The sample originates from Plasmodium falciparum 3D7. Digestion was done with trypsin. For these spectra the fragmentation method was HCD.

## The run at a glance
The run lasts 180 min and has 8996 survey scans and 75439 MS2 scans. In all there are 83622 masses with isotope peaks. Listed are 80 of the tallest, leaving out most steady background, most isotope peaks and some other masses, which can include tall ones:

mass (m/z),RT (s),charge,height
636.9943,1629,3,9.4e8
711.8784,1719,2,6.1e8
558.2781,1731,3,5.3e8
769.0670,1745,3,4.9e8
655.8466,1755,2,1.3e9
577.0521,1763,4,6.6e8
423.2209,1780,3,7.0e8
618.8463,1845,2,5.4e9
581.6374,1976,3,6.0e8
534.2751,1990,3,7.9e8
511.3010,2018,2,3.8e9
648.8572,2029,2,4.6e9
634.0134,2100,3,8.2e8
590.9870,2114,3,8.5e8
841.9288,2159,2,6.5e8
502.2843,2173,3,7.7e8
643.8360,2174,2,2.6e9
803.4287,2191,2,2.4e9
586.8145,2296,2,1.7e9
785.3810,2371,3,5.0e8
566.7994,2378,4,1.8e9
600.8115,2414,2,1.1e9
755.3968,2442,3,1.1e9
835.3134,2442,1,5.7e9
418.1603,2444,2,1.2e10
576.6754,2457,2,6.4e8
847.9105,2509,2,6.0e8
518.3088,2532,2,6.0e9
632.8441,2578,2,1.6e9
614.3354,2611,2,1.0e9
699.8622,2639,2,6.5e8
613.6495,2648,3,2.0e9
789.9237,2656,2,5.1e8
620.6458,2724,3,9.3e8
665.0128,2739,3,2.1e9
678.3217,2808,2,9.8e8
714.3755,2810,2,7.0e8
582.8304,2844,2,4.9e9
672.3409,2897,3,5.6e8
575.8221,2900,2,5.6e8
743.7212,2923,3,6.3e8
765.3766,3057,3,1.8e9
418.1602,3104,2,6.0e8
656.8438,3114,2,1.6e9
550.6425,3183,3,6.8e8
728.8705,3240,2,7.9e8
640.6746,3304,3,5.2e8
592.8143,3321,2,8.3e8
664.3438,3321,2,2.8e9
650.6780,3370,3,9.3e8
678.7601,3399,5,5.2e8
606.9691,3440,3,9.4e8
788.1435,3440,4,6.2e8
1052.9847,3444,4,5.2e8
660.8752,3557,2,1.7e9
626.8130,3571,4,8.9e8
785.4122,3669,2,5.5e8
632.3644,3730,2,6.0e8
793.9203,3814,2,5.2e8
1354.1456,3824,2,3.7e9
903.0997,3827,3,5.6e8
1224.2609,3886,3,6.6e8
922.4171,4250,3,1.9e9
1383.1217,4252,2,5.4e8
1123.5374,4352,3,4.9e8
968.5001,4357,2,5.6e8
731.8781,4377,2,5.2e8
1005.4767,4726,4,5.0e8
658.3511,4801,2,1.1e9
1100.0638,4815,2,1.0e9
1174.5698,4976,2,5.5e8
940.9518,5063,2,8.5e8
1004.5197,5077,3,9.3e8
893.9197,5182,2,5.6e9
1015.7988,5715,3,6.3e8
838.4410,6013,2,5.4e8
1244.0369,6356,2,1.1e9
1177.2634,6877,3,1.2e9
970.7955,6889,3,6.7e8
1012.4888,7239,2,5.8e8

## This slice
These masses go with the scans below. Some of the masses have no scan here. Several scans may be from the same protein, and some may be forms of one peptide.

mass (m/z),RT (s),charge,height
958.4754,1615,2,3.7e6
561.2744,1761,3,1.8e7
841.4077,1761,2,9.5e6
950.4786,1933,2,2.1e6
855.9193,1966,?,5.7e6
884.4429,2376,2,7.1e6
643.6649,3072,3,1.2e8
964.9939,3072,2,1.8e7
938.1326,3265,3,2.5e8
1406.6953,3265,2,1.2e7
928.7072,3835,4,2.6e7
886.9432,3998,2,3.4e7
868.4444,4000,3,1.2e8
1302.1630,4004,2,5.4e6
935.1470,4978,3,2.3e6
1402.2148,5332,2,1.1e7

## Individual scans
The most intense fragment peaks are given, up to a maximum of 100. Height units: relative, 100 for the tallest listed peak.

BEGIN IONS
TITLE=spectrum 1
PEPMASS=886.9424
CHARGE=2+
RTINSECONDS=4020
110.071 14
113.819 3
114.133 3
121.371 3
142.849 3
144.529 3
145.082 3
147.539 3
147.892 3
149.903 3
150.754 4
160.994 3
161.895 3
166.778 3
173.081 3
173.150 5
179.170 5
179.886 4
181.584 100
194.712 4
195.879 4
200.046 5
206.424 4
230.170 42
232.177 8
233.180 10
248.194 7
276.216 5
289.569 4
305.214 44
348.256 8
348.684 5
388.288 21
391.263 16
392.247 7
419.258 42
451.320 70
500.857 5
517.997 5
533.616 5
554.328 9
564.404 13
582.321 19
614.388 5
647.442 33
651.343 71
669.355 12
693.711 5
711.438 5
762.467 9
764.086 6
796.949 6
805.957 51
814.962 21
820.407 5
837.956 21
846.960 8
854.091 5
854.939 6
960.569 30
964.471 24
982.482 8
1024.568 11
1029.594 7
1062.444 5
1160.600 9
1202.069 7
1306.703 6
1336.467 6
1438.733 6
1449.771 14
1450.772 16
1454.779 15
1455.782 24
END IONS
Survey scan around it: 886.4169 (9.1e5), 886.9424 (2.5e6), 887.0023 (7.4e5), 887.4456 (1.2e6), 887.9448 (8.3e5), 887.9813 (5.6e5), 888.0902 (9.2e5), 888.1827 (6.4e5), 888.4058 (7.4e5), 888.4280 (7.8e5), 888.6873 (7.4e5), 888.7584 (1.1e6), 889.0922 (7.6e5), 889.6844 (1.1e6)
Peaks accounted for: y1+ +K(tmtpro) at 451.320, y2+ +I at 564.404, y3+ +M(ox) at 711.438, y6+ +PTD at 1024.568, b1+ +(tmtpro)-N at 419.258, b2+ +Y at 582.321, b6+ at 1062.444, y3-CH4SO+ at 647.442, y4-CH4SO+ at 762.467, y6-CH4SO+ at 960.569, b3-H3PO4+ at 651.343, b6-H3PO4+ at 964.471, a1+ at 391.263, a2+ at 554.328, prec-H3PO4++ at 837.956, prec-CH4SO++ at 854.939, cleaved tag at 305.214
Assignment: (tmtpro)-NYS(ph)PTDM(ox)IK(tmtpro) [95%]

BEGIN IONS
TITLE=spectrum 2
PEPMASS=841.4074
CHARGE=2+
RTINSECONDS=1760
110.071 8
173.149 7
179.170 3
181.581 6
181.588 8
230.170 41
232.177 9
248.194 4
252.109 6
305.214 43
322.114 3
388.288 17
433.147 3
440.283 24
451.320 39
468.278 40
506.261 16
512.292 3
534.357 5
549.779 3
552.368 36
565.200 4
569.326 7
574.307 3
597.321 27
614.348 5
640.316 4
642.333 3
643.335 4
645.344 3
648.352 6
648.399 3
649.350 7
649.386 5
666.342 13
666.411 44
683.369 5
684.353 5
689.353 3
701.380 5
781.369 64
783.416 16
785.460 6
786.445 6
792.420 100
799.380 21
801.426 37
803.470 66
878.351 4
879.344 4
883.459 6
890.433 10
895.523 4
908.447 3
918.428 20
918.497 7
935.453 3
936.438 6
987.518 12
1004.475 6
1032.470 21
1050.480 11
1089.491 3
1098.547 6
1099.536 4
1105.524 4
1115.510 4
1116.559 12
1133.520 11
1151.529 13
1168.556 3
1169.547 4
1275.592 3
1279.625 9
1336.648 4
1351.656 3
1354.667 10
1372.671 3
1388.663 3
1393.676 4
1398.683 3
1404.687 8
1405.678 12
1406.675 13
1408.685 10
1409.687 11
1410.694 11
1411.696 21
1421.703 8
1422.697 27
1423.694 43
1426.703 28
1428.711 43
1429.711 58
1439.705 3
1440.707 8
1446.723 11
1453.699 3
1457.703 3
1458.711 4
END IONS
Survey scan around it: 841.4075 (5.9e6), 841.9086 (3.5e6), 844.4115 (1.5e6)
Peaks accounted for: y1+ +K(tmtpro) at 451.320, y2+ +T at 552.368, y3+ +N at 666.411, y4+ +H at 803.470, y5+ +D at 918.497, b1+ +(tmtpro)-Y at 468.278, b2+ +E at 597.321, b4+ +S(ph)D at 879.344, y2-H2O+ at 534.357, y3-H2O+ at 648.399, y3-NH3+ at 649.386, y4-H2O+ at 785.460, y4-NH3+ at 786.445, y6-H3PO4+ at 987.518, y7-H3PO4+ at 1116.559, b3-H3PO4+ at 666.342, b4-H3PO4+ at 781.369, b5-H3PO4+ at 918.428, b6-H3PO4+ at 1032.470, b7-H3PO4+ at 1133.520, a1+ at 440.283, a2+ at 569.326, prec-H3PO4++ at 792.420, int(HN) at 252.109, immonium H at 110.071, cleaved tag at 305.214
Assignment: (tmtpro)-YES(ph)DHNTK(tmtpro) [99%]

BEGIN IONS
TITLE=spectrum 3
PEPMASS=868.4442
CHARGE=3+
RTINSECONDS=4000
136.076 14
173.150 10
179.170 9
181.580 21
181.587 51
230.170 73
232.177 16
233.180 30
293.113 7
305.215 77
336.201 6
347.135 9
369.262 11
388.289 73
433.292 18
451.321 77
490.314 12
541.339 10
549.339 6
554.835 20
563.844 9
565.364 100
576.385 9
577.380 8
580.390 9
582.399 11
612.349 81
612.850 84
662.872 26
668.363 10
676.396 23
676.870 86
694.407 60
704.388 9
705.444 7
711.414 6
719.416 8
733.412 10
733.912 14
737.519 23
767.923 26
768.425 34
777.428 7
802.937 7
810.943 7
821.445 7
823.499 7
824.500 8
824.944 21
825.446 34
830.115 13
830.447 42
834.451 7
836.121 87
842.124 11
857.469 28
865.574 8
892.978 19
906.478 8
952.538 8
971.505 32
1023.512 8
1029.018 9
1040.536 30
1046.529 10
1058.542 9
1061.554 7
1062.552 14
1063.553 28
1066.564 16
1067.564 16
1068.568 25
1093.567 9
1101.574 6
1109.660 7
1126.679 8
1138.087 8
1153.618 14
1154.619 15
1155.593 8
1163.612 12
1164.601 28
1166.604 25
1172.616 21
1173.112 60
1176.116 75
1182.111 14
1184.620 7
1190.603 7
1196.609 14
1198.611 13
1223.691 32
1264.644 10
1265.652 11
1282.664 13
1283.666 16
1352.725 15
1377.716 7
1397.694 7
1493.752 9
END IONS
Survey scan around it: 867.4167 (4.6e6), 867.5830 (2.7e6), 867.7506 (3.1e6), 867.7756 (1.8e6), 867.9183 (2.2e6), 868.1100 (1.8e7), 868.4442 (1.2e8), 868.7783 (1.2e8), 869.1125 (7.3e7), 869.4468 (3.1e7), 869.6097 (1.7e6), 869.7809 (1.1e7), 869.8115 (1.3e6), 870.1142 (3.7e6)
Peaks accounted for: y1+ +K(tmtpro) at 451.321, y2+ +N at 565.364, y3+ +E at 694.407, y4+ +Y at 857.469, y5+ +N at 971.505, b1+ +(tmtpro)-K(tmtpro) at 737.519, b1++ at 369.262, b2+ +Q at 865.574, b2++ at 433.292, b3++ +N at 490.314, b4++ +E at 554.835, b5+ +D at 1223.691, b5++ at 612.349, b6+ +E at 1352.725, b6++ at 676.870, b7++ +I at 733.412, y3-H2O+ at 676.396, y6-H3PO4+ at 1040.536, y7-H3PO4+ at 1153.618, y8-H3PO4+ at 1282.664, y9-H3PO4+ at 1397.694, b6-NH3++ at 668.363, b8-H3PO4++ at 767.923, b9-H3PO4++ at 824.944, b10-H3PO4++ at 906.478, immonium Y at 136.076, cleaved tag at 305.215, b5++ iso1 at 612.850, b7++ iso1 at 733.912, b8-H3PO4++ iso1 at 768.425, b9-H3PO4++ iso1 at 825.446, y7-H3PO4+ iso1 at 1154.619, y8-H3PO4+ iso1 at 1283.666
Assignment: (tmtpro)-K(tmtpro)QNEDEIS(ph)NYENK(tmtpro) [99%]

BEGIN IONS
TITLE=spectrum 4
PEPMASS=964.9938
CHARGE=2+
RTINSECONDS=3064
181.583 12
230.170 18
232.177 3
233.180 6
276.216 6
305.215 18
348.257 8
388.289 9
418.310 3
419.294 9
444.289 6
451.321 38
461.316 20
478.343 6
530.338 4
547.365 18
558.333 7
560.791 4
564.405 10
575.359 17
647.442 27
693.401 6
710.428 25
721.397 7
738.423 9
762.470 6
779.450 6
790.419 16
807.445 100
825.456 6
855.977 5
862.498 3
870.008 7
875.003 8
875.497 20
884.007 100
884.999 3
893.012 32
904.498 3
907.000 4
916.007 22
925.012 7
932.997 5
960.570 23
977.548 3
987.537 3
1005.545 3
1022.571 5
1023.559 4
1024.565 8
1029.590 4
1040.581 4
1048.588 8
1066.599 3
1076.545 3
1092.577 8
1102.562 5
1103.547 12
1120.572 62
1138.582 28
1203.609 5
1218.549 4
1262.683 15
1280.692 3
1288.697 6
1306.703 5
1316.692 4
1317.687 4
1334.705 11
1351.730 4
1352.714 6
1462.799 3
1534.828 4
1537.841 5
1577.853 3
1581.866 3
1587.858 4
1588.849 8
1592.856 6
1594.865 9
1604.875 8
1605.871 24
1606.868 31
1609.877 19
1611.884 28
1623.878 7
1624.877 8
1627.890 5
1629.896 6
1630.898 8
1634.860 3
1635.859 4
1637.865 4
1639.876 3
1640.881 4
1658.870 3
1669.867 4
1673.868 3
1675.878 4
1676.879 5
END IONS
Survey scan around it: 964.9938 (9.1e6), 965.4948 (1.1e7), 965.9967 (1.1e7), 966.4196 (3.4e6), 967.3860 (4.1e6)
Relative to scan 1, the neutral mass is about 156.10 Da heavier. Recurring here: that scan's y1+, y2+ and y6+. Shifted by that mass: that scan's b1+ to 575.359 (b2+ here), b2+ to 738.423 (b3+ here), b6+ to 1218.549 (b7+ here).
Peaks accounted for: y1+ +K(tmtpro) at 451.321, y2+ +I at 564.405, y6+ at 1024.565, b1+ +(tmtpro)-R at 461.316, b2+ +N at 575.359, b3+ +Y at 738.423, b7+ at 1218.549, y3-CH4SO+ at 647.442, y4-CH4SO+ at 762.470, y6-CH4SO+ at 960.570, b2-NH3+ at 558.333, b3-NH3+ at 721.397, b4-H3PO4+ at 807.445, b5-H3PO4+ at 904.498, b6-H3PO4+ at 1005.545, b7-H3PO4+ at 1120.572, b7-H3PO4++ at 560.791, a2+ at 547.365, a3+ at 710.428, prec-H3PO4++ at 916.007, prec-CH4SO++ at 932.997, cleaved tag at 305.215
Assignment: (tmtpro)-RNYS(ph)PTDM(ox)IK(tmtpro) [75%] or (tmtpro)-RNYSPT(ph)DM(ox)IK(tmtpro) [25%]
Same sequence; the site is what is uncertain.

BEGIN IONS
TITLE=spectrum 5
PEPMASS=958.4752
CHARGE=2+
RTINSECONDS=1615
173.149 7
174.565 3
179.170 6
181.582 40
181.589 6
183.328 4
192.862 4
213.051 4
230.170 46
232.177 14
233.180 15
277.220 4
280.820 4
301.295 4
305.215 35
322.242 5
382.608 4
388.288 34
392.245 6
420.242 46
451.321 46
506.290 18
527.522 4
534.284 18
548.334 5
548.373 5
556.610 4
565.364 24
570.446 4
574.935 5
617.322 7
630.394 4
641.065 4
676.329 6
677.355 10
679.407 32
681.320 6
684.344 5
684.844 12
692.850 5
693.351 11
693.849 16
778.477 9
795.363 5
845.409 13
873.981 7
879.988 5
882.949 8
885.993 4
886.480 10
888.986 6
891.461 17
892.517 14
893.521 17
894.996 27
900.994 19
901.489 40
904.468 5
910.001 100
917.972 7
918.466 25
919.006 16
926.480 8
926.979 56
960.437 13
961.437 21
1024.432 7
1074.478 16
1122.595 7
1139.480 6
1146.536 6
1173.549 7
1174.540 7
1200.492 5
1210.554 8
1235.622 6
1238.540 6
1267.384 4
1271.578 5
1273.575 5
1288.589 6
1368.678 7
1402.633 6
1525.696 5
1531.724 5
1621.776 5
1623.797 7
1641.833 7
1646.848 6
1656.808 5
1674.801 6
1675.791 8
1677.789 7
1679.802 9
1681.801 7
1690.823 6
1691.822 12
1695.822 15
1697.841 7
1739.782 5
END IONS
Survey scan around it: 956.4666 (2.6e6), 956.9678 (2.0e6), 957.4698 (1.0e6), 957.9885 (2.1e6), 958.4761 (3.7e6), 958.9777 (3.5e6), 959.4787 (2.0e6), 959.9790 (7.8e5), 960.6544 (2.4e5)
Peaks accounted for: y1+ +K(tmtpro) at 451.321, y2+ +N at 565.364, y3+ +N at 679.407, y4+ +V at 778.477, y5+ +N at 892.517, y8+ +NND at 1235.622, b1+ +(tmtpro)-D at 420.242, b2+ +N at 534.284, b3+ +M(ox) at 681.320, b4+ +N at 795.363, b6+ +ND at 1024.432, y2-NH3+ at 548.334, b3-CH4SO+ at 617.322, b5-CH4SO+ at 845.409, b6-CH4SO+ at 960.437, b7-CH4SO+ at 1074.478, b8-CH4SO+ at 1173.549, a1+ at 392.245, a2+ at 506.290, prec-CH4SO++ at 926.480, cleaved tag at 305.215
Assignment: (tmtpro)-DNM(ox)NNDNVNNK(tmtpro) [99%]

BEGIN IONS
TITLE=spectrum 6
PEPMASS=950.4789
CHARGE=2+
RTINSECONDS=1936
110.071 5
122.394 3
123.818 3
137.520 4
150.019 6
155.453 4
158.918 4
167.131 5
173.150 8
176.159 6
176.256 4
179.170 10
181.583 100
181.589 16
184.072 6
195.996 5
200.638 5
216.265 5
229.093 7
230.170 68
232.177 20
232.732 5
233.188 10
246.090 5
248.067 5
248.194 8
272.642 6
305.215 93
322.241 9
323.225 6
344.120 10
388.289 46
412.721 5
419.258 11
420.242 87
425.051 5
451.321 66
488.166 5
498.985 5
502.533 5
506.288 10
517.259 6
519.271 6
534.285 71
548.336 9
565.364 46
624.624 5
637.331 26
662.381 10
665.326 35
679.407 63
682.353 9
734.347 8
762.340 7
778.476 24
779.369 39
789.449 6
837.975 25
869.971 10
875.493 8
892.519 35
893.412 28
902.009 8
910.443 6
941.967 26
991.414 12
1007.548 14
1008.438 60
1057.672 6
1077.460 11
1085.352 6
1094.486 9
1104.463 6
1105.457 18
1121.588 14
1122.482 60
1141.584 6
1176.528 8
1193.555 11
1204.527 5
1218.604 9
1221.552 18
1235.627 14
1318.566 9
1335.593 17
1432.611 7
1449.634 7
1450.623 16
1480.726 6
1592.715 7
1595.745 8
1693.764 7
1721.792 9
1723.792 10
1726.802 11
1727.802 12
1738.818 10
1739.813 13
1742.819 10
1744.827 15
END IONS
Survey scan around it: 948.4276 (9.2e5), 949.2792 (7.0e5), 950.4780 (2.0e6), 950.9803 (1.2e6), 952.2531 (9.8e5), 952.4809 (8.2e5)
Compared with scan 5, this peptide measures about 15.99 Da lighter. The peaks in common include that scan's b1+, b2+, y1+, y2+, y3+, y4+, y5+ and y8+. Moved by the same mass: scan 5's b3+ to 665.326, b4+ to 779.369, b6+ to 1008.438.
Peaks accounted for: y1+ +K(tmtpro) at 451.321, y2+ +N at 565.364, y3+ +N at 679.407, y4+ +V at 778.476, y5+ +N at 892.519, y6+ +D at 1007.548, y7+ +N at 1121.588, y8+ +N at 1235.627, y10+ +NM at 1480.726, b1+ +(tmtpro)-D at 420.242, b2+ +N at 534.285, b3+ +M at 665.326, b4+ +N at 779.369, b5+ +N at 893.412, b6+ +D at 1008.438, b7+ +N at 1122.482, b8+ +V at 1221.552, b9+ +N at 1335.593, b10+ +N at 1449.634, y2-NH3+ at 548.336, y3-NH3+ at 662.381, y5-NH3+ at 875.493, y8-NH3+ at 1218.604, b2-NH3+ at 517.259, b4-NH3+ at 762.340, b6-NH3+ at 991.414, b7-H2O+ at 1104.463, b7-NH3+ at 1105.457, b8-NH3+ at 1204.527, b9-NH3+ at 1318.566, b10-NH3+ at 1432.611, a2+ at 506.288, a3+ at 637.331, a7+ at 1094.486, a8+ at 1193.555, prec-NH3++ at 941.967, int(NN) at 229.093, int(NM) at 246.090, int(NND) at 344.120, cleaved tag at 305.215
Assignment: (tmtpro)-DNMNNDNVNNK(tmtpro) [99%]

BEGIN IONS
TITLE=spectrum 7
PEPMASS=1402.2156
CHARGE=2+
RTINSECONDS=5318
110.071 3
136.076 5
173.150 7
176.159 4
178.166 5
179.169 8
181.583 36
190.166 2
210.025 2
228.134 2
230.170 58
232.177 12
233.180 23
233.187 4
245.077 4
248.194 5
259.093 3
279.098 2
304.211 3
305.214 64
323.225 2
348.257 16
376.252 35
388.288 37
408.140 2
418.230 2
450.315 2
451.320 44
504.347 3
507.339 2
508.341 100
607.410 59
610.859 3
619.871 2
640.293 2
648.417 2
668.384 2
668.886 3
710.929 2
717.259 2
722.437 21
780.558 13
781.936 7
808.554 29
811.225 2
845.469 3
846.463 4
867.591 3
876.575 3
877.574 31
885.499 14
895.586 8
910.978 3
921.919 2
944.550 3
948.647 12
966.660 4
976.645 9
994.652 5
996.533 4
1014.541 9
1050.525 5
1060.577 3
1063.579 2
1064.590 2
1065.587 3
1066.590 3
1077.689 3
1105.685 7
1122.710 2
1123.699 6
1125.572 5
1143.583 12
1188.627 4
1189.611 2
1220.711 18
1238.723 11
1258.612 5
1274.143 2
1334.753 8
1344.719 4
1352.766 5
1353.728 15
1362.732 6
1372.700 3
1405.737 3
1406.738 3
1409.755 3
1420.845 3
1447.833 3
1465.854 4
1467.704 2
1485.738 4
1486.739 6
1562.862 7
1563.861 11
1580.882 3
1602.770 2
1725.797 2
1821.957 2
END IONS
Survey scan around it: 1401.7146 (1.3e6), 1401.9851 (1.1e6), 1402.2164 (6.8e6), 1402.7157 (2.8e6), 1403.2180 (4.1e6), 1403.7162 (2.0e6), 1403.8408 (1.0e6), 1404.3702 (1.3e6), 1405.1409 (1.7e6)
Peaks accounted for: y1+ +K(tmtpro) at 451.320, y2+ +G at 508.341, y3+ +V at 607.410, y4+ +D at 722.437, y5+ +Y at 885.499, y6+ +E at 1014.541, y7+ +E at 1143.583, y8+ +D at 1258.612, y10+ +NL at 1485.738, b1+ +(tmtpro)-A at 376.252, b2+ +K(tmtpro) at 808.554, y6-H2O+ at 996.533, y7-H2O+ at 1125.572, b3-H3PO4+ at 877.574, b4-H3PO4+ at 976.645, b5-H3PO4+ at 1105.685, b6-H3PO4+ at 1220.711, b7-H3PO4+ at 1334.753, b8-H3PO4+ at 1447.833, b9-H3PO4+ at 1562.862, b9-H3PO4++ at 781.936, b10-H3PO4++ at 846.463, b11-H3PO4++ at 910.978, a1+ at 348.257, a2+ at 780.558, int(NL) at 228.134, int(ED) at 245.077, int(EE) at 259.093, int(YD) at 279.098, int(EYD) at 408.140, immonium Y at 136.076, cleaved tag at 305.214, y10+ iso1 at 1486.739, b9-H3PO4+ iso1 at 1563.861
Assignment: (tmtpro)-AK(tmtpro)S(ph)VEDNLDEEYDVGK(tmtpro) [99%]

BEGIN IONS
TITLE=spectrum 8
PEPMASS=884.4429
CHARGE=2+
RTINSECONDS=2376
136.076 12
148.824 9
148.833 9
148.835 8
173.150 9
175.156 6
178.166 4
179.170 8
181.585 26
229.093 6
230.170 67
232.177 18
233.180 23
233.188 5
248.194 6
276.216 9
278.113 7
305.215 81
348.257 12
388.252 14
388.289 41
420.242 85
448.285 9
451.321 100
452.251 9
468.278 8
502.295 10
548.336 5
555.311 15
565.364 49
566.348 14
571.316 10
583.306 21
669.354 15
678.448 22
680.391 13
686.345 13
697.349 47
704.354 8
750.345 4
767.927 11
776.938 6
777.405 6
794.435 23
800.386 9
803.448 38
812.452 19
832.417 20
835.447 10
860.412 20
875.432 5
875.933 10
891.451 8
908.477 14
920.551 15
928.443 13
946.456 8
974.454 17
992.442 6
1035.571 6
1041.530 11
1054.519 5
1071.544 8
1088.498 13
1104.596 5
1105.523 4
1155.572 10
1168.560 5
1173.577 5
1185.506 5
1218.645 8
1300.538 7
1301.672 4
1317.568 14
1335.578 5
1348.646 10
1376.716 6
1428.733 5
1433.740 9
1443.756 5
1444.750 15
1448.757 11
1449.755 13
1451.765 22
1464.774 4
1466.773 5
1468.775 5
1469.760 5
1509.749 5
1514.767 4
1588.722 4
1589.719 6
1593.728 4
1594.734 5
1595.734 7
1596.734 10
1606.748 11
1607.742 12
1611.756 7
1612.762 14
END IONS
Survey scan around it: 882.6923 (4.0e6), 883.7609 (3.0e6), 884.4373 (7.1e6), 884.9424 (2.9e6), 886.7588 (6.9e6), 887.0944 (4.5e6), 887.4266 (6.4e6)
Peaks accounted for: y1+ +K(tmtpro) at 451.321, y2+ +D at 566.348, y3+ +N at 680.391, y4+ +N at 794.435, y5+ +N at 908.477, y6+ +Y at 1071.544, y8+ +YN at 1348.646, b1+ +(tmtpro)-D at 420.242, b2+ +Y at 583.306, b3+ +N at 697.349, b4+ +Y at 860.412, b5+ +N at 974.454, b6+ +N at 1088.498, b8+ +ND at 1317.568, y2-H2O+ at 548.336, y4-NH3+ at 777.405, y5-NH3+ at 891.451, y6-NH3+ at 1054.519, y7-NH3+ at 1168.560, b7-NH3+ at 1185.506, b8-NH3+ at 1300.538, a2+ at 555.311, a3+ at 669.354, a4+ at 832.417, a5+ at 946.456, prec-H2O++ at 875.432, prec-NH3++ at 875.933, immonium Y at 136.076, cleaved tag at 305.215
Assignment: (tmtpro)-DYNYNNNDK(tmtpro) [99%]

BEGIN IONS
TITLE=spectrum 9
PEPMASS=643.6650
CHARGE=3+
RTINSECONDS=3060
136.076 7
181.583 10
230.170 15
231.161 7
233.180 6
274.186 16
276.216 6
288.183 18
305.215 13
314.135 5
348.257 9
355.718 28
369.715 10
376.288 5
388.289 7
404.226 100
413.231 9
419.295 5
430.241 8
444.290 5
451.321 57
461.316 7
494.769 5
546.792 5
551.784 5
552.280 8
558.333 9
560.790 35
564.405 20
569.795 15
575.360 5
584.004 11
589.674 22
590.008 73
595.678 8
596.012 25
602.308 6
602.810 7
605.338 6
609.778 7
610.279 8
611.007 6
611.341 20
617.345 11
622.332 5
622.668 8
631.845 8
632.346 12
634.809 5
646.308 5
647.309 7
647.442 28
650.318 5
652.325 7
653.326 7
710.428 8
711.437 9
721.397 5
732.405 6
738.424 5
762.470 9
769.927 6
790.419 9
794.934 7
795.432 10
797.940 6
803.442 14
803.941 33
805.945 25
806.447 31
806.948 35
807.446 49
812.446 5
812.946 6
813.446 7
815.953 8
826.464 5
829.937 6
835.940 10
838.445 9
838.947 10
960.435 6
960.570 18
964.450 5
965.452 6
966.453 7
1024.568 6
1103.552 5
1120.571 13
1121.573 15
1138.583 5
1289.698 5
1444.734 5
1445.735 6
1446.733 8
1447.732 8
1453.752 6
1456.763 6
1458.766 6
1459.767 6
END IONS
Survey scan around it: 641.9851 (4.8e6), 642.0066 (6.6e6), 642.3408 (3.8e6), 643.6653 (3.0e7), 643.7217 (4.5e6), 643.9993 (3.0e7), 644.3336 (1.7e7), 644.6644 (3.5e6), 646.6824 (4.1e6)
Against scan 1, this peptide measures about 156.10 Da heavier. Recurring here: that scan's y1+, y2+, y3+ and y6+. Moved by the same mass: that scan's b1+ to 575.360 (b2+ here), b2+ to 738.424 (b3+ here).
Peaks accounted for: y1+ +K(tmtpro) at 451.321, y2+ +I at 564.405, y3+ +M(ox) at 711.437, y4+ +D at 826.464, y6+ +PT at 1024.568, b1+ +(tmtpro)-R at 461.316, b1++ at 231.161, b2+ +N at 575.360, b2++ at 288.183, b3+ +Y at 738.424, b3++ at 369.715, b7++ at 609.778, y3-CH4SO+ at 647.442, y4-CH4SO+ at 762.470, y6-CH4SO+ at 960.570, b2-NH3+ at 558.333, b3-NH3+ at 721.397, b4-H3PO4+ at 807.446, b4-H3PO4++ at 404.226, b7-H3PO4+ at 1120.571, b7-H3PO4++ at 560.790, a3+ at 710.428, prec-H3PO4+++ at 611.007, prec-CH4SO+++ at 622.332, int(PTD) at 314.135, immonium Y at 136.076, cleaved tag at 305.215, b7++ iso1 at 610.279, prec-CH4SO+++ iso1 at 622.668, b7-H3PO4+ iso1 at 1121.573
Assignment: (tmtpro)-RNYS(ph)PTDM(ox)IK(tmtpro) [99%]

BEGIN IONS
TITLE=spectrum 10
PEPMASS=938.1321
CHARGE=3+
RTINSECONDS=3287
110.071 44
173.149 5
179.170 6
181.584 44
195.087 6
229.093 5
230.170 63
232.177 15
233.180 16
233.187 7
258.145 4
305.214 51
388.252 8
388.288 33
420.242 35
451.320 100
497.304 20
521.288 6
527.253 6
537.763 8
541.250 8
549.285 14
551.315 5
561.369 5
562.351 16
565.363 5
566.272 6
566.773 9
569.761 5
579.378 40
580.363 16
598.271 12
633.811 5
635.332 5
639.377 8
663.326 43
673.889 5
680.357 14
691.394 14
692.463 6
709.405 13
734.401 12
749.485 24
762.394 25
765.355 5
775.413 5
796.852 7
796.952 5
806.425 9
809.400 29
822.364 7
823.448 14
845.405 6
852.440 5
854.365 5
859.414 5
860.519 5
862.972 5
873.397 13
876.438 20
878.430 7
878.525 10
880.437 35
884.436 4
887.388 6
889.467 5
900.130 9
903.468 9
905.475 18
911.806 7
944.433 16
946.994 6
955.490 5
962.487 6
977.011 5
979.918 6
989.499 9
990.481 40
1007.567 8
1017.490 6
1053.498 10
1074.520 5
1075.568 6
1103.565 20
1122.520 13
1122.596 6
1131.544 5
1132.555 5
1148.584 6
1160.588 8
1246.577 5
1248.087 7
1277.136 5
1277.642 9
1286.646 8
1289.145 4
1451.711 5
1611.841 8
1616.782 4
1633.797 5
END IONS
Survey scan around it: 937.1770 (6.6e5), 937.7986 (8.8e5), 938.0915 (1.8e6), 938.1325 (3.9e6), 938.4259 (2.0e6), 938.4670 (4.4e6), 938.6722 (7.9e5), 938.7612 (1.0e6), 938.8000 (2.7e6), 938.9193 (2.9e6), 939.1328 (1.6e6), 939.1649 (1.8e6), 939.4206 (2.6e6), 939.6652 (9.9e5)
Peaks accounted for: y1+ +K(tmtpro) at 451.320, y2+ +E at 580.363, y3+ +E at 709.405, y4+ +N at 823.448, y6+ +DD at 1053.498, y6++ at 527.253, y14++ at 1132.555, b1+ +(tmtpro)-D at 420.242, b2+ +E at 549.285, b3+ +N at 663.326, b4+ +V at 762.394, b5+ +N at 876.438, b6+ +N at 990.481, b7+ +I at 1103.565, b8+ +G at 1160.588, b9++ +K(tmtpro) at 796.952, y2-H2O+ at 562.351, y3-H2O+ at 691.394, y4-NH3+ at 806.425, y7-H3PO4+ at 1122.520, y9-H3PO4+ at 1611.841, y10-H3PO4++ at 862.972, y12-H3PO4++ at 977.011, y12-NH3++ at 1017.490, b5-NH3+ at 859.414, a2+ at 521.288, a3+ at 635.332, a4+ at 734.401, a6+ at 962.487, a7+ at 1075.568, prec-H3PO4+++ at 905.475, cleaved tag at 305.214
Assignment: (tmtpro)-DENVNNIGK(tmtpro)S(ph)DDNEEK(tmtpro) [99%]

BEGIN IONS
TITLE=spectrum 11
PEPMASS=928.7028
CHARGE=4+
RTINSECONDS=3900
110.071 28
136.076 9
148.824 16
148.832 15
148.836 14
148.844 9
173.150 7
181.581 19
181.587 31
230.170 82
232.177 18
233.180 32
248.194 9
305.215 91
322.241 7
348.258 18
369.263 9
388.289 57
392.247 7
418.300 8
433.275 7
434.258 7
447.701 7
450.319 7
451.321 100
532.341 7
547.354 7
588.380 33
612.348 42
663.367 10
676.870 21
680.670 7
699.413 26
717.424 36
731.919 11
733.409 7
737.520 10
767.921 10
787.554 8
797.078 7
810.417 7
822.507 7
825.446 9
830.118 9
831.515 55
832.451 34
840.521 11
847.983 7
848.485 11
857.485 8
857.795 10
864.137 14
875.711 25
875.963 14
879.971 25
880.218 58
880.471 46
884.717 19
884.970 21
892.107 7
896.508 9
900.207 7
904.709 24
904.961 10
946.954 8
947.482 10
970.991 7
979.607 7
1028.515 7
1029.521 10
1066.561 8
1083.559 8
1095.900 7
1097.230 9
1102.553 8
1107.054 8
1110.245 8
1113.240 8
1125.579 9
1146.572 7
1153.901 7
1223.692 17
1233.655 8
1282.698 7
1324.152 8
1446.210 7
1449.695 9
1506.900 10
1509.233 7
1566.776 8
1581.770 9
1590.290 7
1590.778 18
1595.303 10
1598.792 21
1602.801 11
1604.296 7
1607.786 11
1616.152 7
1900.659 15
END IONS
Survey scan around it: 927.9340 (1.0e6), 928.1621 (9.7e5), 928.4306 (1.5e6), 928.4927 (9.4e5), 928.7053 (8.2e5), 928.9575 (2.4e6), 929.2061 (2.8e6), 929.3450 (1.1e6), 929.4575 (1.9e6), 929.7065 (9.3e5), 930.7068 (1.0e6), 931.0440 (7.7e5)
Compared with scan 3, the neutral mass is about 1108.47 Da heavier. The peaks in common include that scan's b1+, b1++, b5+, b5++, b6++, b7++ and y1+.
Peaks accounted for: y1+ +K(tmtpro) at 451.321, y2+ +H at 588.380, y3+ +E at 717.424, y4+ +D at 832.451, b1+ +(tmtpro)-K(tmtpro) at 737.520, b1++ at 369.263, b5+ at 1223.692, b5++ at 612.348, b6++ +E at 676.870, b7++ +I at 733.409, y3-H2O+ at 699.413, b8-H3PO4++ at 767.921, b10-NH3++ at 946.954, b11-H3PO4++ at 970.991, immonium H at 110.071, immonium Y at 136.076, cleaved tag at 305.215
Assignment: (tmtpro)-K(tmtpro)QNEDEIS(ph)NYENK(tmtpro)T(ph)NDEHK(tmtpro) [75%] or (tmtpro)-K(tmtpro)QNEDEIS(ph)NY(ph)ENK(tmtpro)TNDEHK(tmtpro) [20%]
Same sequence; the site is what is uncertain.

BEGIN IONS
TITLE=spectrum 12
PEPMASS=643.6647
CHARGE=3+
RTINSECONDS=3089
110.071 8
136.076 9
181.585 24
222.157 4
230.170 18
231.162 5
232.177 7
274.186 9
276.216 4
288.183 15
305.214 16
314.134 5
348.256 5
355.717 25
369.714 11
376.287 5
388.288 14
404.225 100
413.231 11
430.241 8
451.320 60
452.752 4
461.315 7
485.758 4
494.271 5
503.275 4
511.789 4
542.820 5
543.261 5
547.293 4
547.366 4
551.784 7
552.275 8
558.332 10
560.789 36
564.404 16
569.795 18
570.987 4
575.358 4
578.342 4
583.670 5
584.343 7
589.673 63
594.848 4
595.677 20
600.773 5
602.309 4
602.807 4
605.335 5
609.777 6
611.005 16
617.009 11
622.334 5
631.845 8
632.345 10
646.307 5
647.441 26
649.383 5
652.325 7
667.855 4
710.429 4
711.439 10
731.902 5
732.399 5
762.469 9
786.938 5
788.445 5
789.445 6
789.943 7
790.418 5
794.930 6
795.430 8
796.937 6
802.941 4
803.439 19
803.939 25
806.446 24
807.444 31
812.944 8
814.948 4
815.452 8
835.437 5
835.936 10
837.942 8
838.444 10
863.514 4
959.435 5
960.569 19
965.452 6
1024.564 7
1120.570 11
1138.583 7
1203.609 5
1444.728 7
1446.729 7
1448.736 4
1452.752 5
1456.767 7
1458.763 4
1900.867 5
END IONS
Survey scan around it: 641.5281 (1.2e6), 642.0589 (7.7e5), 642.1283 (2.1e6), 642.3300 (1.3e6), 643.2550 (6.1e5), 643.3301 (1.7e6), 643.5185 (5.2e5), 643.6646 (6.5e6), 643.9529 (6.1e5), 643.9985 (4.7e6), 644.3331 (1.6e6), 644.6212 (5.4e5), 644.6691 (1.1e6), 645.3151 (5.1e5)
The same precursor as scan 9 and at about the same time. The peaks in common include scan 9's b2+, b2++, b3++, b7++, y1+, y2+, y3+ and y6+.
Peaks accounted for: y1+ +K(tmtpro) at 451.320, y2+ +I at 564.404, y3+ +M(ox) at 711.439, y6+ +PTD at 1024.564, b1+ +(tmtpro)-R at 461.315, b1++ at 231.162, b2+ +N at 575.358, b2++ at 288.183, b3++ +Y at 369.714, b7++ at 609.777, y3-CH4SO+ at 647.441, y4-CH4SO+ at 762.469, y5-CH4SO+ at 863.514, y6-CH4SO+ at 960.569, y7-H3PO4++ at 547.293, b2-NH3+ at 558.332, b4-H3PO4+ at 807.444, b4-H3PO4++ at 404.225, b5-H3PO4++ at 452.752, b6-H3PO4++ at 503.275, b6-H2O++ at 543.261, b7-H3PO4+ at 1120.570, b7-H3PO4++ at 560.789, b7-H2O++ at 600.773, a2+ at 547.366, a3+ at 710.429, prec-H3PO4+++ at 611.005, prec-CH4SO+++ at 622.334, int(PTD) at 314.134, immonium Y at 136.076, cleaved tag at 305.214
Assignment: (tmtpro)-RNYS(ph)PTDM(ox)IK(tmtpro) [99%]

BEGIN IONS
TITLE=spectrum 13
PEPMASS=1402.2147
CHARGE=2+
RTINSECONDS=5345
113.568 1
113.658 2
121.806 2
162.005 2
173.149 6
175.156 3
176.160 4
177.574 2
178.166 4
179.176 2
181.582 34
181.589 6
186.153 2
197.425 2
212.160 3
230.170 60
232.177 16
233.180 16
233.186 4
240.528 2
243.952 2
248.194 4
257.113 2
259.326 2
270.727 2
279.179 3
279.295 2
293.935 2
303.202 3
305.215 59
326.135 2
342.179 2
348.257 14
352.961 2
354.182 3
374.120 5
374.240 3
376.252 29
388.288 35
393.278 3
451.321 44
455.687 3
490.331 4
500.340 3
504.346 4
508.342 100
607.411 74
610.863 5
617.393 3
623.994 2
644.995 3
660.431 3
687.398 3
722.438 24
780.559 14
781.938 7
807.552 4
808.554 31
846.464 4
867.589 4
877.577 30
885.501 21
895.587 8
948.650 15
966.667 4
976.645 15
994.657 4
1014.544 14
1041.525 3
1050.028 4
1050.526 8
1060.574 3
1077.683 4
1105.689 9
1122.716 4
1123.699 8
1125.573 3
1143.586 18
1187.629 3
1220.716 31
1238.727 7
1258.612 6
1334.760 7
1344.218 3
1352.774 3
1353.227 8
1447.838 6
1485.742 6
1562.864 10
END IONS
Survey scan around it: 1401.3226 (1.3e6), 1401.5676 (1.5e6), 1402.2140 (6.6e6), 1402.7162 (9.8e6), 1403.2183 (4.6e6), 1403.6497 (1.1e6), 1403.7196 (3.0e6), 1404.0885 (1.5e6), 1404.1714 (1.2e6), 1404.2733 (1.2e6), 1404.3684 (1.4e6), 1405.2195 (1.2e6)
The same precursor as scan 7 and at about the same time. Shared peaks include scan 7's y2+, y3+, y4+, y5+, y6+, y7+, y8+ and y10+.
Peaks accounted for: y1+ +K(tmtpro) at 451.321, y2+ +G at 508.342, y3+ +V at 607.411, y4+ +D at 722.438, y5+ +Y at 885.501, y6+ +E at 1014.544, y7+ +E at 1143.586, y8+ +D at 1258.612, y10+ +NL at 1485.742, b1+ +(tmtpro)-A at 376.252, b2+ +K(tmtpro) at 808.554, y2-H2O+ at 490.331, y7-H2O+ at 1125.573, b3-H3PO4+ at 877.577, b4-H3PO4+ at 976.645, b5-H3PO4+ at 1105.689, b6-H3PO4+ at 1220.716, b7-H3PO4+ at 1334.760, b8-H3PO4+ at 1447.838, b9-H3PO4+ at 1562.864, b9-H3PO4++ at 781.938, b10-H3PO4++ at 846.464, b13-H3PO4++ at 1050.028, a1+ at 348.257, a2+ at 780.559, prec-H3PO4++ at 1353.227, int(DEE) at 374.120, cleaved tag at 305.215, b13-H3PO4++ iso1 at 1050.526
Assignment: (tmtpro)-AK(tmtpro)S(ph)VEDNLDEEYDVGK(tmtpro) [99%]

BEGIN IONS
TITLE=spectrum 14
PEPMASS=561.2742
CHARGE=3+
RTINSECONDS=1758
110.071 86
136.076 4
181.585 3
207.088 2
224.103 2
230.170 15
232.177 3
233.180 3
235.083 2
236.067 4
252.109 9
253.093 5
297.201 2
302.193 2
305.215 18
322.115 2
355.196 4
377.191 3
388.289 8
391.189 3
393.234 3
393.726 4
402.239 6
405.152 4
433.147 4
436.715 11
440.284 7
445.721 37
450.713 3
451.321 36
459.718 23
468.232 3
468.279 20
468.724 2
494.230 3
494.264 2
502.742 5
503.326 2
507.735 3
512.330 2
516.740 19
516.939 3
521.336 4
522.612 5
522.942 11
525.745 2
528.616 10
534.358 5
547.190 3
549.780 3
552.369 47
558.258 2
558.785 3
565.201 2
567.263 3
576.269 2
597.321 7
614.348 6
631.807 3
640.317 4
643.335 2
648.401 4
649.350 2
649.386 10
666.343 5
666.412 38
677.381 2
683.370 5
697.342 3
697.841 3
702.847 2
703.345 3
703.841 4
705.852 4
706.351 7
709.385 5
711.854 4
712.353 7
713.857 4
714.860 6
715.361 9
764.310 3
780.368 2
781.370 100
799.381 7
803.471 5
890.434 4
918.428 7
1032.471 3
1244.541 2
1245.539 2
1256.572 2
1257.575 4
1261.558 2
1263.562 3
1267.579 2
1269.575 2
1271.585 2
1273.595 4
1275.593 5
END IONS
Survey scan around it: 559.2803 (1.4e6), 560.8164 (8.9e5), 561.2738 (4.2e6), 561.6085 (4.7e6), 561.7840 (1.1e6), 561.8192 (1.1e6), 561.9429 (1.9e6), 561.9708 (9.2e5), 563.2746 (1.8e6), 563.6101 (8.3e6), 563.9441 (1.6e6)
Same neutral mass as scan 2, in a different charge state and at about the same time. Shared peaks include that scan's b1+, b2+, y1+, y2+, y3+ and y4+.
Peaks accounted for: y1+ +K(tmtpro) at 451.321, y2+ +T at 552.369, y3+ +N at 666.412, y4+ +H at 803.471, y4++ at 402.239, b1+ +(tmtpro)-Y at 468.279, b2+ +E at 597.321, y2-H2O+ at 534.358, y3-H2O+ at 648.401, y3-NH3+ at 649.386, y4-H2O++ at 393.234, y4-NH3++ at 393.726, y6-H3PO4++ at 494.264, y7-H3PO4++ at 558.785, b3-H3PO4+ at 666.343, b4-H3PO4+ at 781.370, b5-H3PO4+ at 918.428, b5-H3PO4++ at 459.718, b6-H3PO4+ at 1032.471, b6-H3PO4++ at 516.740, b7-H3PO4++ at 567.263, a1+ at 440.284, prec-H3PO4+++ at 528.616, int(HN) at 252.109, int(DH) at 253.093, immonium H at 110.071, immonium Y at 136.076, cleaved tag at 305.215
Assignment: (tmtpro)-YES(ph)DHNTK(tmtpro) [99%]

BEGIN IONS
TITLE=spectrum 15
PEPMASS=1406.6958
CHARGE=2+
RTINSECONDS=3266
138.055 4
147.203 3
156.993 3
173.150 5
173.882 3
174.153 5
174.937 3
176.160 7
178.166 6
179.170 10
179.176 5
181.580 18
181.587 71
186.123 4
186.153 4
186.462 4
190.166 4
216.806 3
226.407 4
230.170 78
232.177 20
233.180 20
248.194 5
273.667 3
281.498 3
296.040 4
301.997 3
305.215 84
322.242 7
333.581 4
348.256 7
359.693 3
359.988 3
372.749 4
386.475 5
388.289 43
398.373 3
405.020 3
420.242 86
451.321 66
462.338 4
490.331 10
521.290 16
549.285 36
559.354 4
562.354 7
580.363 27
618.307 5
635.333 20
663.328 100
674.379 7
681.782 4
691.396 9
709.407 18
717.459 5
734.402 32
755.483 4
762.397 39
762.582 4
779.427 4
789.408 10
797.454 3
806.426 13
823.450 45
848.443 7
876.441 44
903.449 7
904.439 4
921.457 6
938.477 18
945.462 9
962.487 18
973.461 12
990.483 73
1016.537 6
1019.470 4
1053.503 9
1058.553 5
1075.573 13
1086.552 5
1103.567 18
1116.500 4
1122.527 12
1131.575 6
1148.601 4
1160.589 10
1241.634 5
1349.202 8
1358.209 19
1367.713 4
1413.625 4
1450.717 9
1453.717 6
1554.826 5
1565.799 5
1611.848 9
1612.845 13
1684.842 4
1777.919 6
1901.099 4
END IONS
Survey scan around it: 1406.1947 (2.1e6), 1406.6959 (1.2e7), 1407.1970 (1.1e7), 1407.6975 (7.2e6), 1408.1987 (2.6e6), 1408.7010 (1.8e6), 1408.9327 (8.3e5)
Same neutral mass as scan 10, at another charge and at about the same time. The peaks in common include scan 10's b6+, b7+, b8+, y1+, y2+, y3+, y4+ and y6+.
Peaks accounted for: y1+ +K(tmtpro) at 451.321, y2+ +E at 580.363, y3+ +E at 709.407, y4+ +N at 823.450, y5+ +D at 938.477, y6+ +D at 1053.503, b1+ +(tmtpro)-D at 420.242, b2+ +E at 549.285, b3+ +N at 663.328, b4+ +V at 762.397, b5+ +N at 876.441, b6+ +N at 990.483, b7+ +I at 1103.567, b8+ +G at 1160.589, y2-H2O+ at 562.354, y3-H2O+ at 691.396, y4-NH3+ at 806.426, y5-NH3+ at 921.457, y7-H3PO4+ at 1122.527, y8-H3PO4+ at 1554.826, y9-H3PO4+ at 1611.848, y10-NH3++ at 903.449, b6-NH3+ at 973.461, a2+ at 521.290, a3+ at 635.333, a4+ at 734.402, a5+ at 848.443, a6+ at 962.487, a7+ at 1075.573, int(GK(tmtpro)-CO) at 462.338, int(GK(tmtpro)) at 490.331, int(NIGK(tmtpro)) at 717.459, cleaved tag at 305.215, y9-H3PO4+ iso1 at 1612.845
Assignment: (tmtpro)-DENVNNIGK(tmtpro)S(ph)DDNEEK(tmtpro) [99%]

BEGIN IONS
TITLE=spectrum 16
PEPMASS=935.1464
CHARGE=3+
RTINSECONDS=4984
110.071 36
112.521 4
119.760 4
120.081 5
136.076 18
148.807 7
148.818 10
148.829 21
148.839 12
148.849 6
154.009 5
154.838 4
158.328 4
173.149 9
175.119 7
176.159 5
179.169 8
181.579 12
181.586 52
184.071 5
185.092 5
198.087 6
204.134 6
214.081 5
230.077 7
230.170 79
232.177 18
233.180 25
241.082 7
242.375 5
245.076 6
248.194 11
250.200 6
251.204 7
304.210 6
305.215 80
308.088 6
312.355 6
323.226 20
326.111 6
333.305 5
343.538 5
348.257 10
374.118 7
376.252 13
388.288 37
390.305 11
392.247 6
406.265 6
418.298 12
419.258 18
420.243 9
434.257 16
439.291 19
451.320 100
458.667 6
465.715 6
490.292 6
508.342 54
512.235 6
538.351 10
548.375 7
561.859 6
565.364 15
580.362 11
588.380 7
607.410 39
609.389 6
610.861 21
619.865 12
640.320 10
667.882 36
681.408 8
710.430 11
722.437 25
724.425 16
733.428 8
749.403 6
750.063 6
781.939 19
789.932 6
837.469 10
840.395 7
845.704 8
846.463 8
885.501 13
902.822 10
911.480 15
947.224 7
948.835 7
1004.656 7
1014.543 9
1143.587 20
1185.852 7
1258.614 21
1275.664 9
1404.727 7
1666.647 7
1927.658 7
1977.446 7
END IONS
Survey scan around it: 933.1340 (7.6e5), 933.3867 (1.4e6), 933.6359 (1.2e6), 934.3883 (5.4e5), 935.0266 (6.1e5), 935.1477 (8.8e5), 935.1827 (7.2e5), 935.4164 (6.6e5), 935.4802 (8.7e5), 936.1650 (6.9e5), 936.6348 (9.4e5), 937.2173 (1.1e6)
Same neutral mass as scan 7, in a different charge state, but 6 min earlier. Shared peaks include that scan's y1+, y2+, y3+, y4+, y5+, y6+, y7+ and y8+.
Peaks accounted for: y1+ +K(tmtpro) at 451.320, y2+ +G at 508.342, y3+ +V at 607.410, y3++ at 304.210, y4+ +D at 722.437, y5+ +Y at 885.501, y6+ +E at 1014.543, y7+ +E at 1143.587, y8+ +D at 1258.614, b1+ +(tmtpro)-A at 376.252, b3-H3PO4++ at 439.291, b6-H3PO4++ at 610.861, b7-H3PO4++ at 667.882, b8-H3PO4++ at 724.425, b9-H3PO4++ at 781.939, b10-H3PO4++ at 846.463, a1+ at 348.257, int(DEE) at 374.118, immonium Y at 136.076, cleaved tag at 305.215
Assignment: (tmtpro)-AK(tmtpro)S(ph)VEDNLDEEYDVGK(tmtpro) [99%]

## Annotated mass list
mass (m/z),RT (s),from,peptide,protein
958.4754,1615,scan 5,(tmtpro)-DNM(ox)NNDNVNNK(tmtpro),peptidylprolyl isomerase (Q8IAW1)
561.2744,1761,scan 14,(tmtpro)-YES(ph)DHNTK(tmtpro),peptidylprolyl isomerase (Q8IAW1)
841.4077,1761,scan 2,(tmtpro)-YES(ph)DHNTK(tmtpro),peptidylprolyl isomerase (Q8IAW1)
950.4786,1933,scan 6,(tmtpro)-DNMNNDNVNNK(tmtpro),peptidylprolyl isomerase (Q8IAW1)
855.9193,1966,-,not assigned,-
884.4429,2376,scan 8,(tmtpro)-DYNYNNNDK(tmtpro),peptidylprolyl isomerase (Q8IAW1)
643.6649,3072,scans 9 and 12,(tmtpro)-RNYS(ph)PTDM(ox)IK(tmtpro),peptidylprolyl isomerase (Q8IAW1)
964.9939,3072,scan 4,(tmtpro)-RNYS(ph)PTDM(ox)IK(tmtpro) (site uncertain),peptidylprolyl isomerase (Q8IAW1)
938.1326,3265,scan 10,(tmtpro)-DENVNNIGK(tmtpro)S(ph)DDNEEK(tmtpro),peptidylprolyl isomerase (Q8IAW1)
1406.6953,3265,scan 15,(tmtpro)-DENVNNIGK(tmtpro)S(ph)DDNEEK(tmtpro),peptidylprolyl isomerase (Q8IAW1)
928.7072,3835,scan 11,(tmtpro)-K(tmtpro)QNEDEIS(ph)NYENK(tmtpro)T(ph)NDEHK(tmtpro) (site uncertain),peptidylprolyl isomerase (Q8IAW1)
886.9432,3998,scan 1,(tmtpro)-NYS(ph)PTDM(ox)IK(tmtpro),peptidylprolyl isomerase (Q8IAW1)
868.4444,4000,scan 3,(tmtpro)-K(tmtpro)QNEDEIS(ph)NYENK(tmtpro),peptidylprolyl isomerase (Q8IAW1)
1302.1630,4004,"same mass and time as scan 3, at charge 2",(tmtpro)-K(tmtpro)QNEDEIS(ph)NYENK(tmtpro),peptidylprolyl isomerase (Q8IAW1)
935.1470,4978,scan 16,(tmtpro)-AK(tmtpro)S(ph)VEDNLDEEYDVGK(tmtpro),peptidylprolyl isomerase (Q8IAW1)
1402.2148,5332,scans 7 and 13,(tmtpro)-AK(tmtpro)S(ph)VEDNLDEEYDVGK(tmtpro),peptidylprolyl isomerase (Q8IAW1)

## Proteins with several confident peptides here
- Scans 1, 2, 3, 4, 5, 6, 7, 8, 9, 10, 11, 12, 13, 14, 15 and 16: 9 peptides of peptidylprolyl isomerase (PF3D7_0812500, Q8IAW1). These scans cover residues 48-63, 116-131, 266-276, 300-307, 348-356, 411-420 and 471-489 of its 958 residues.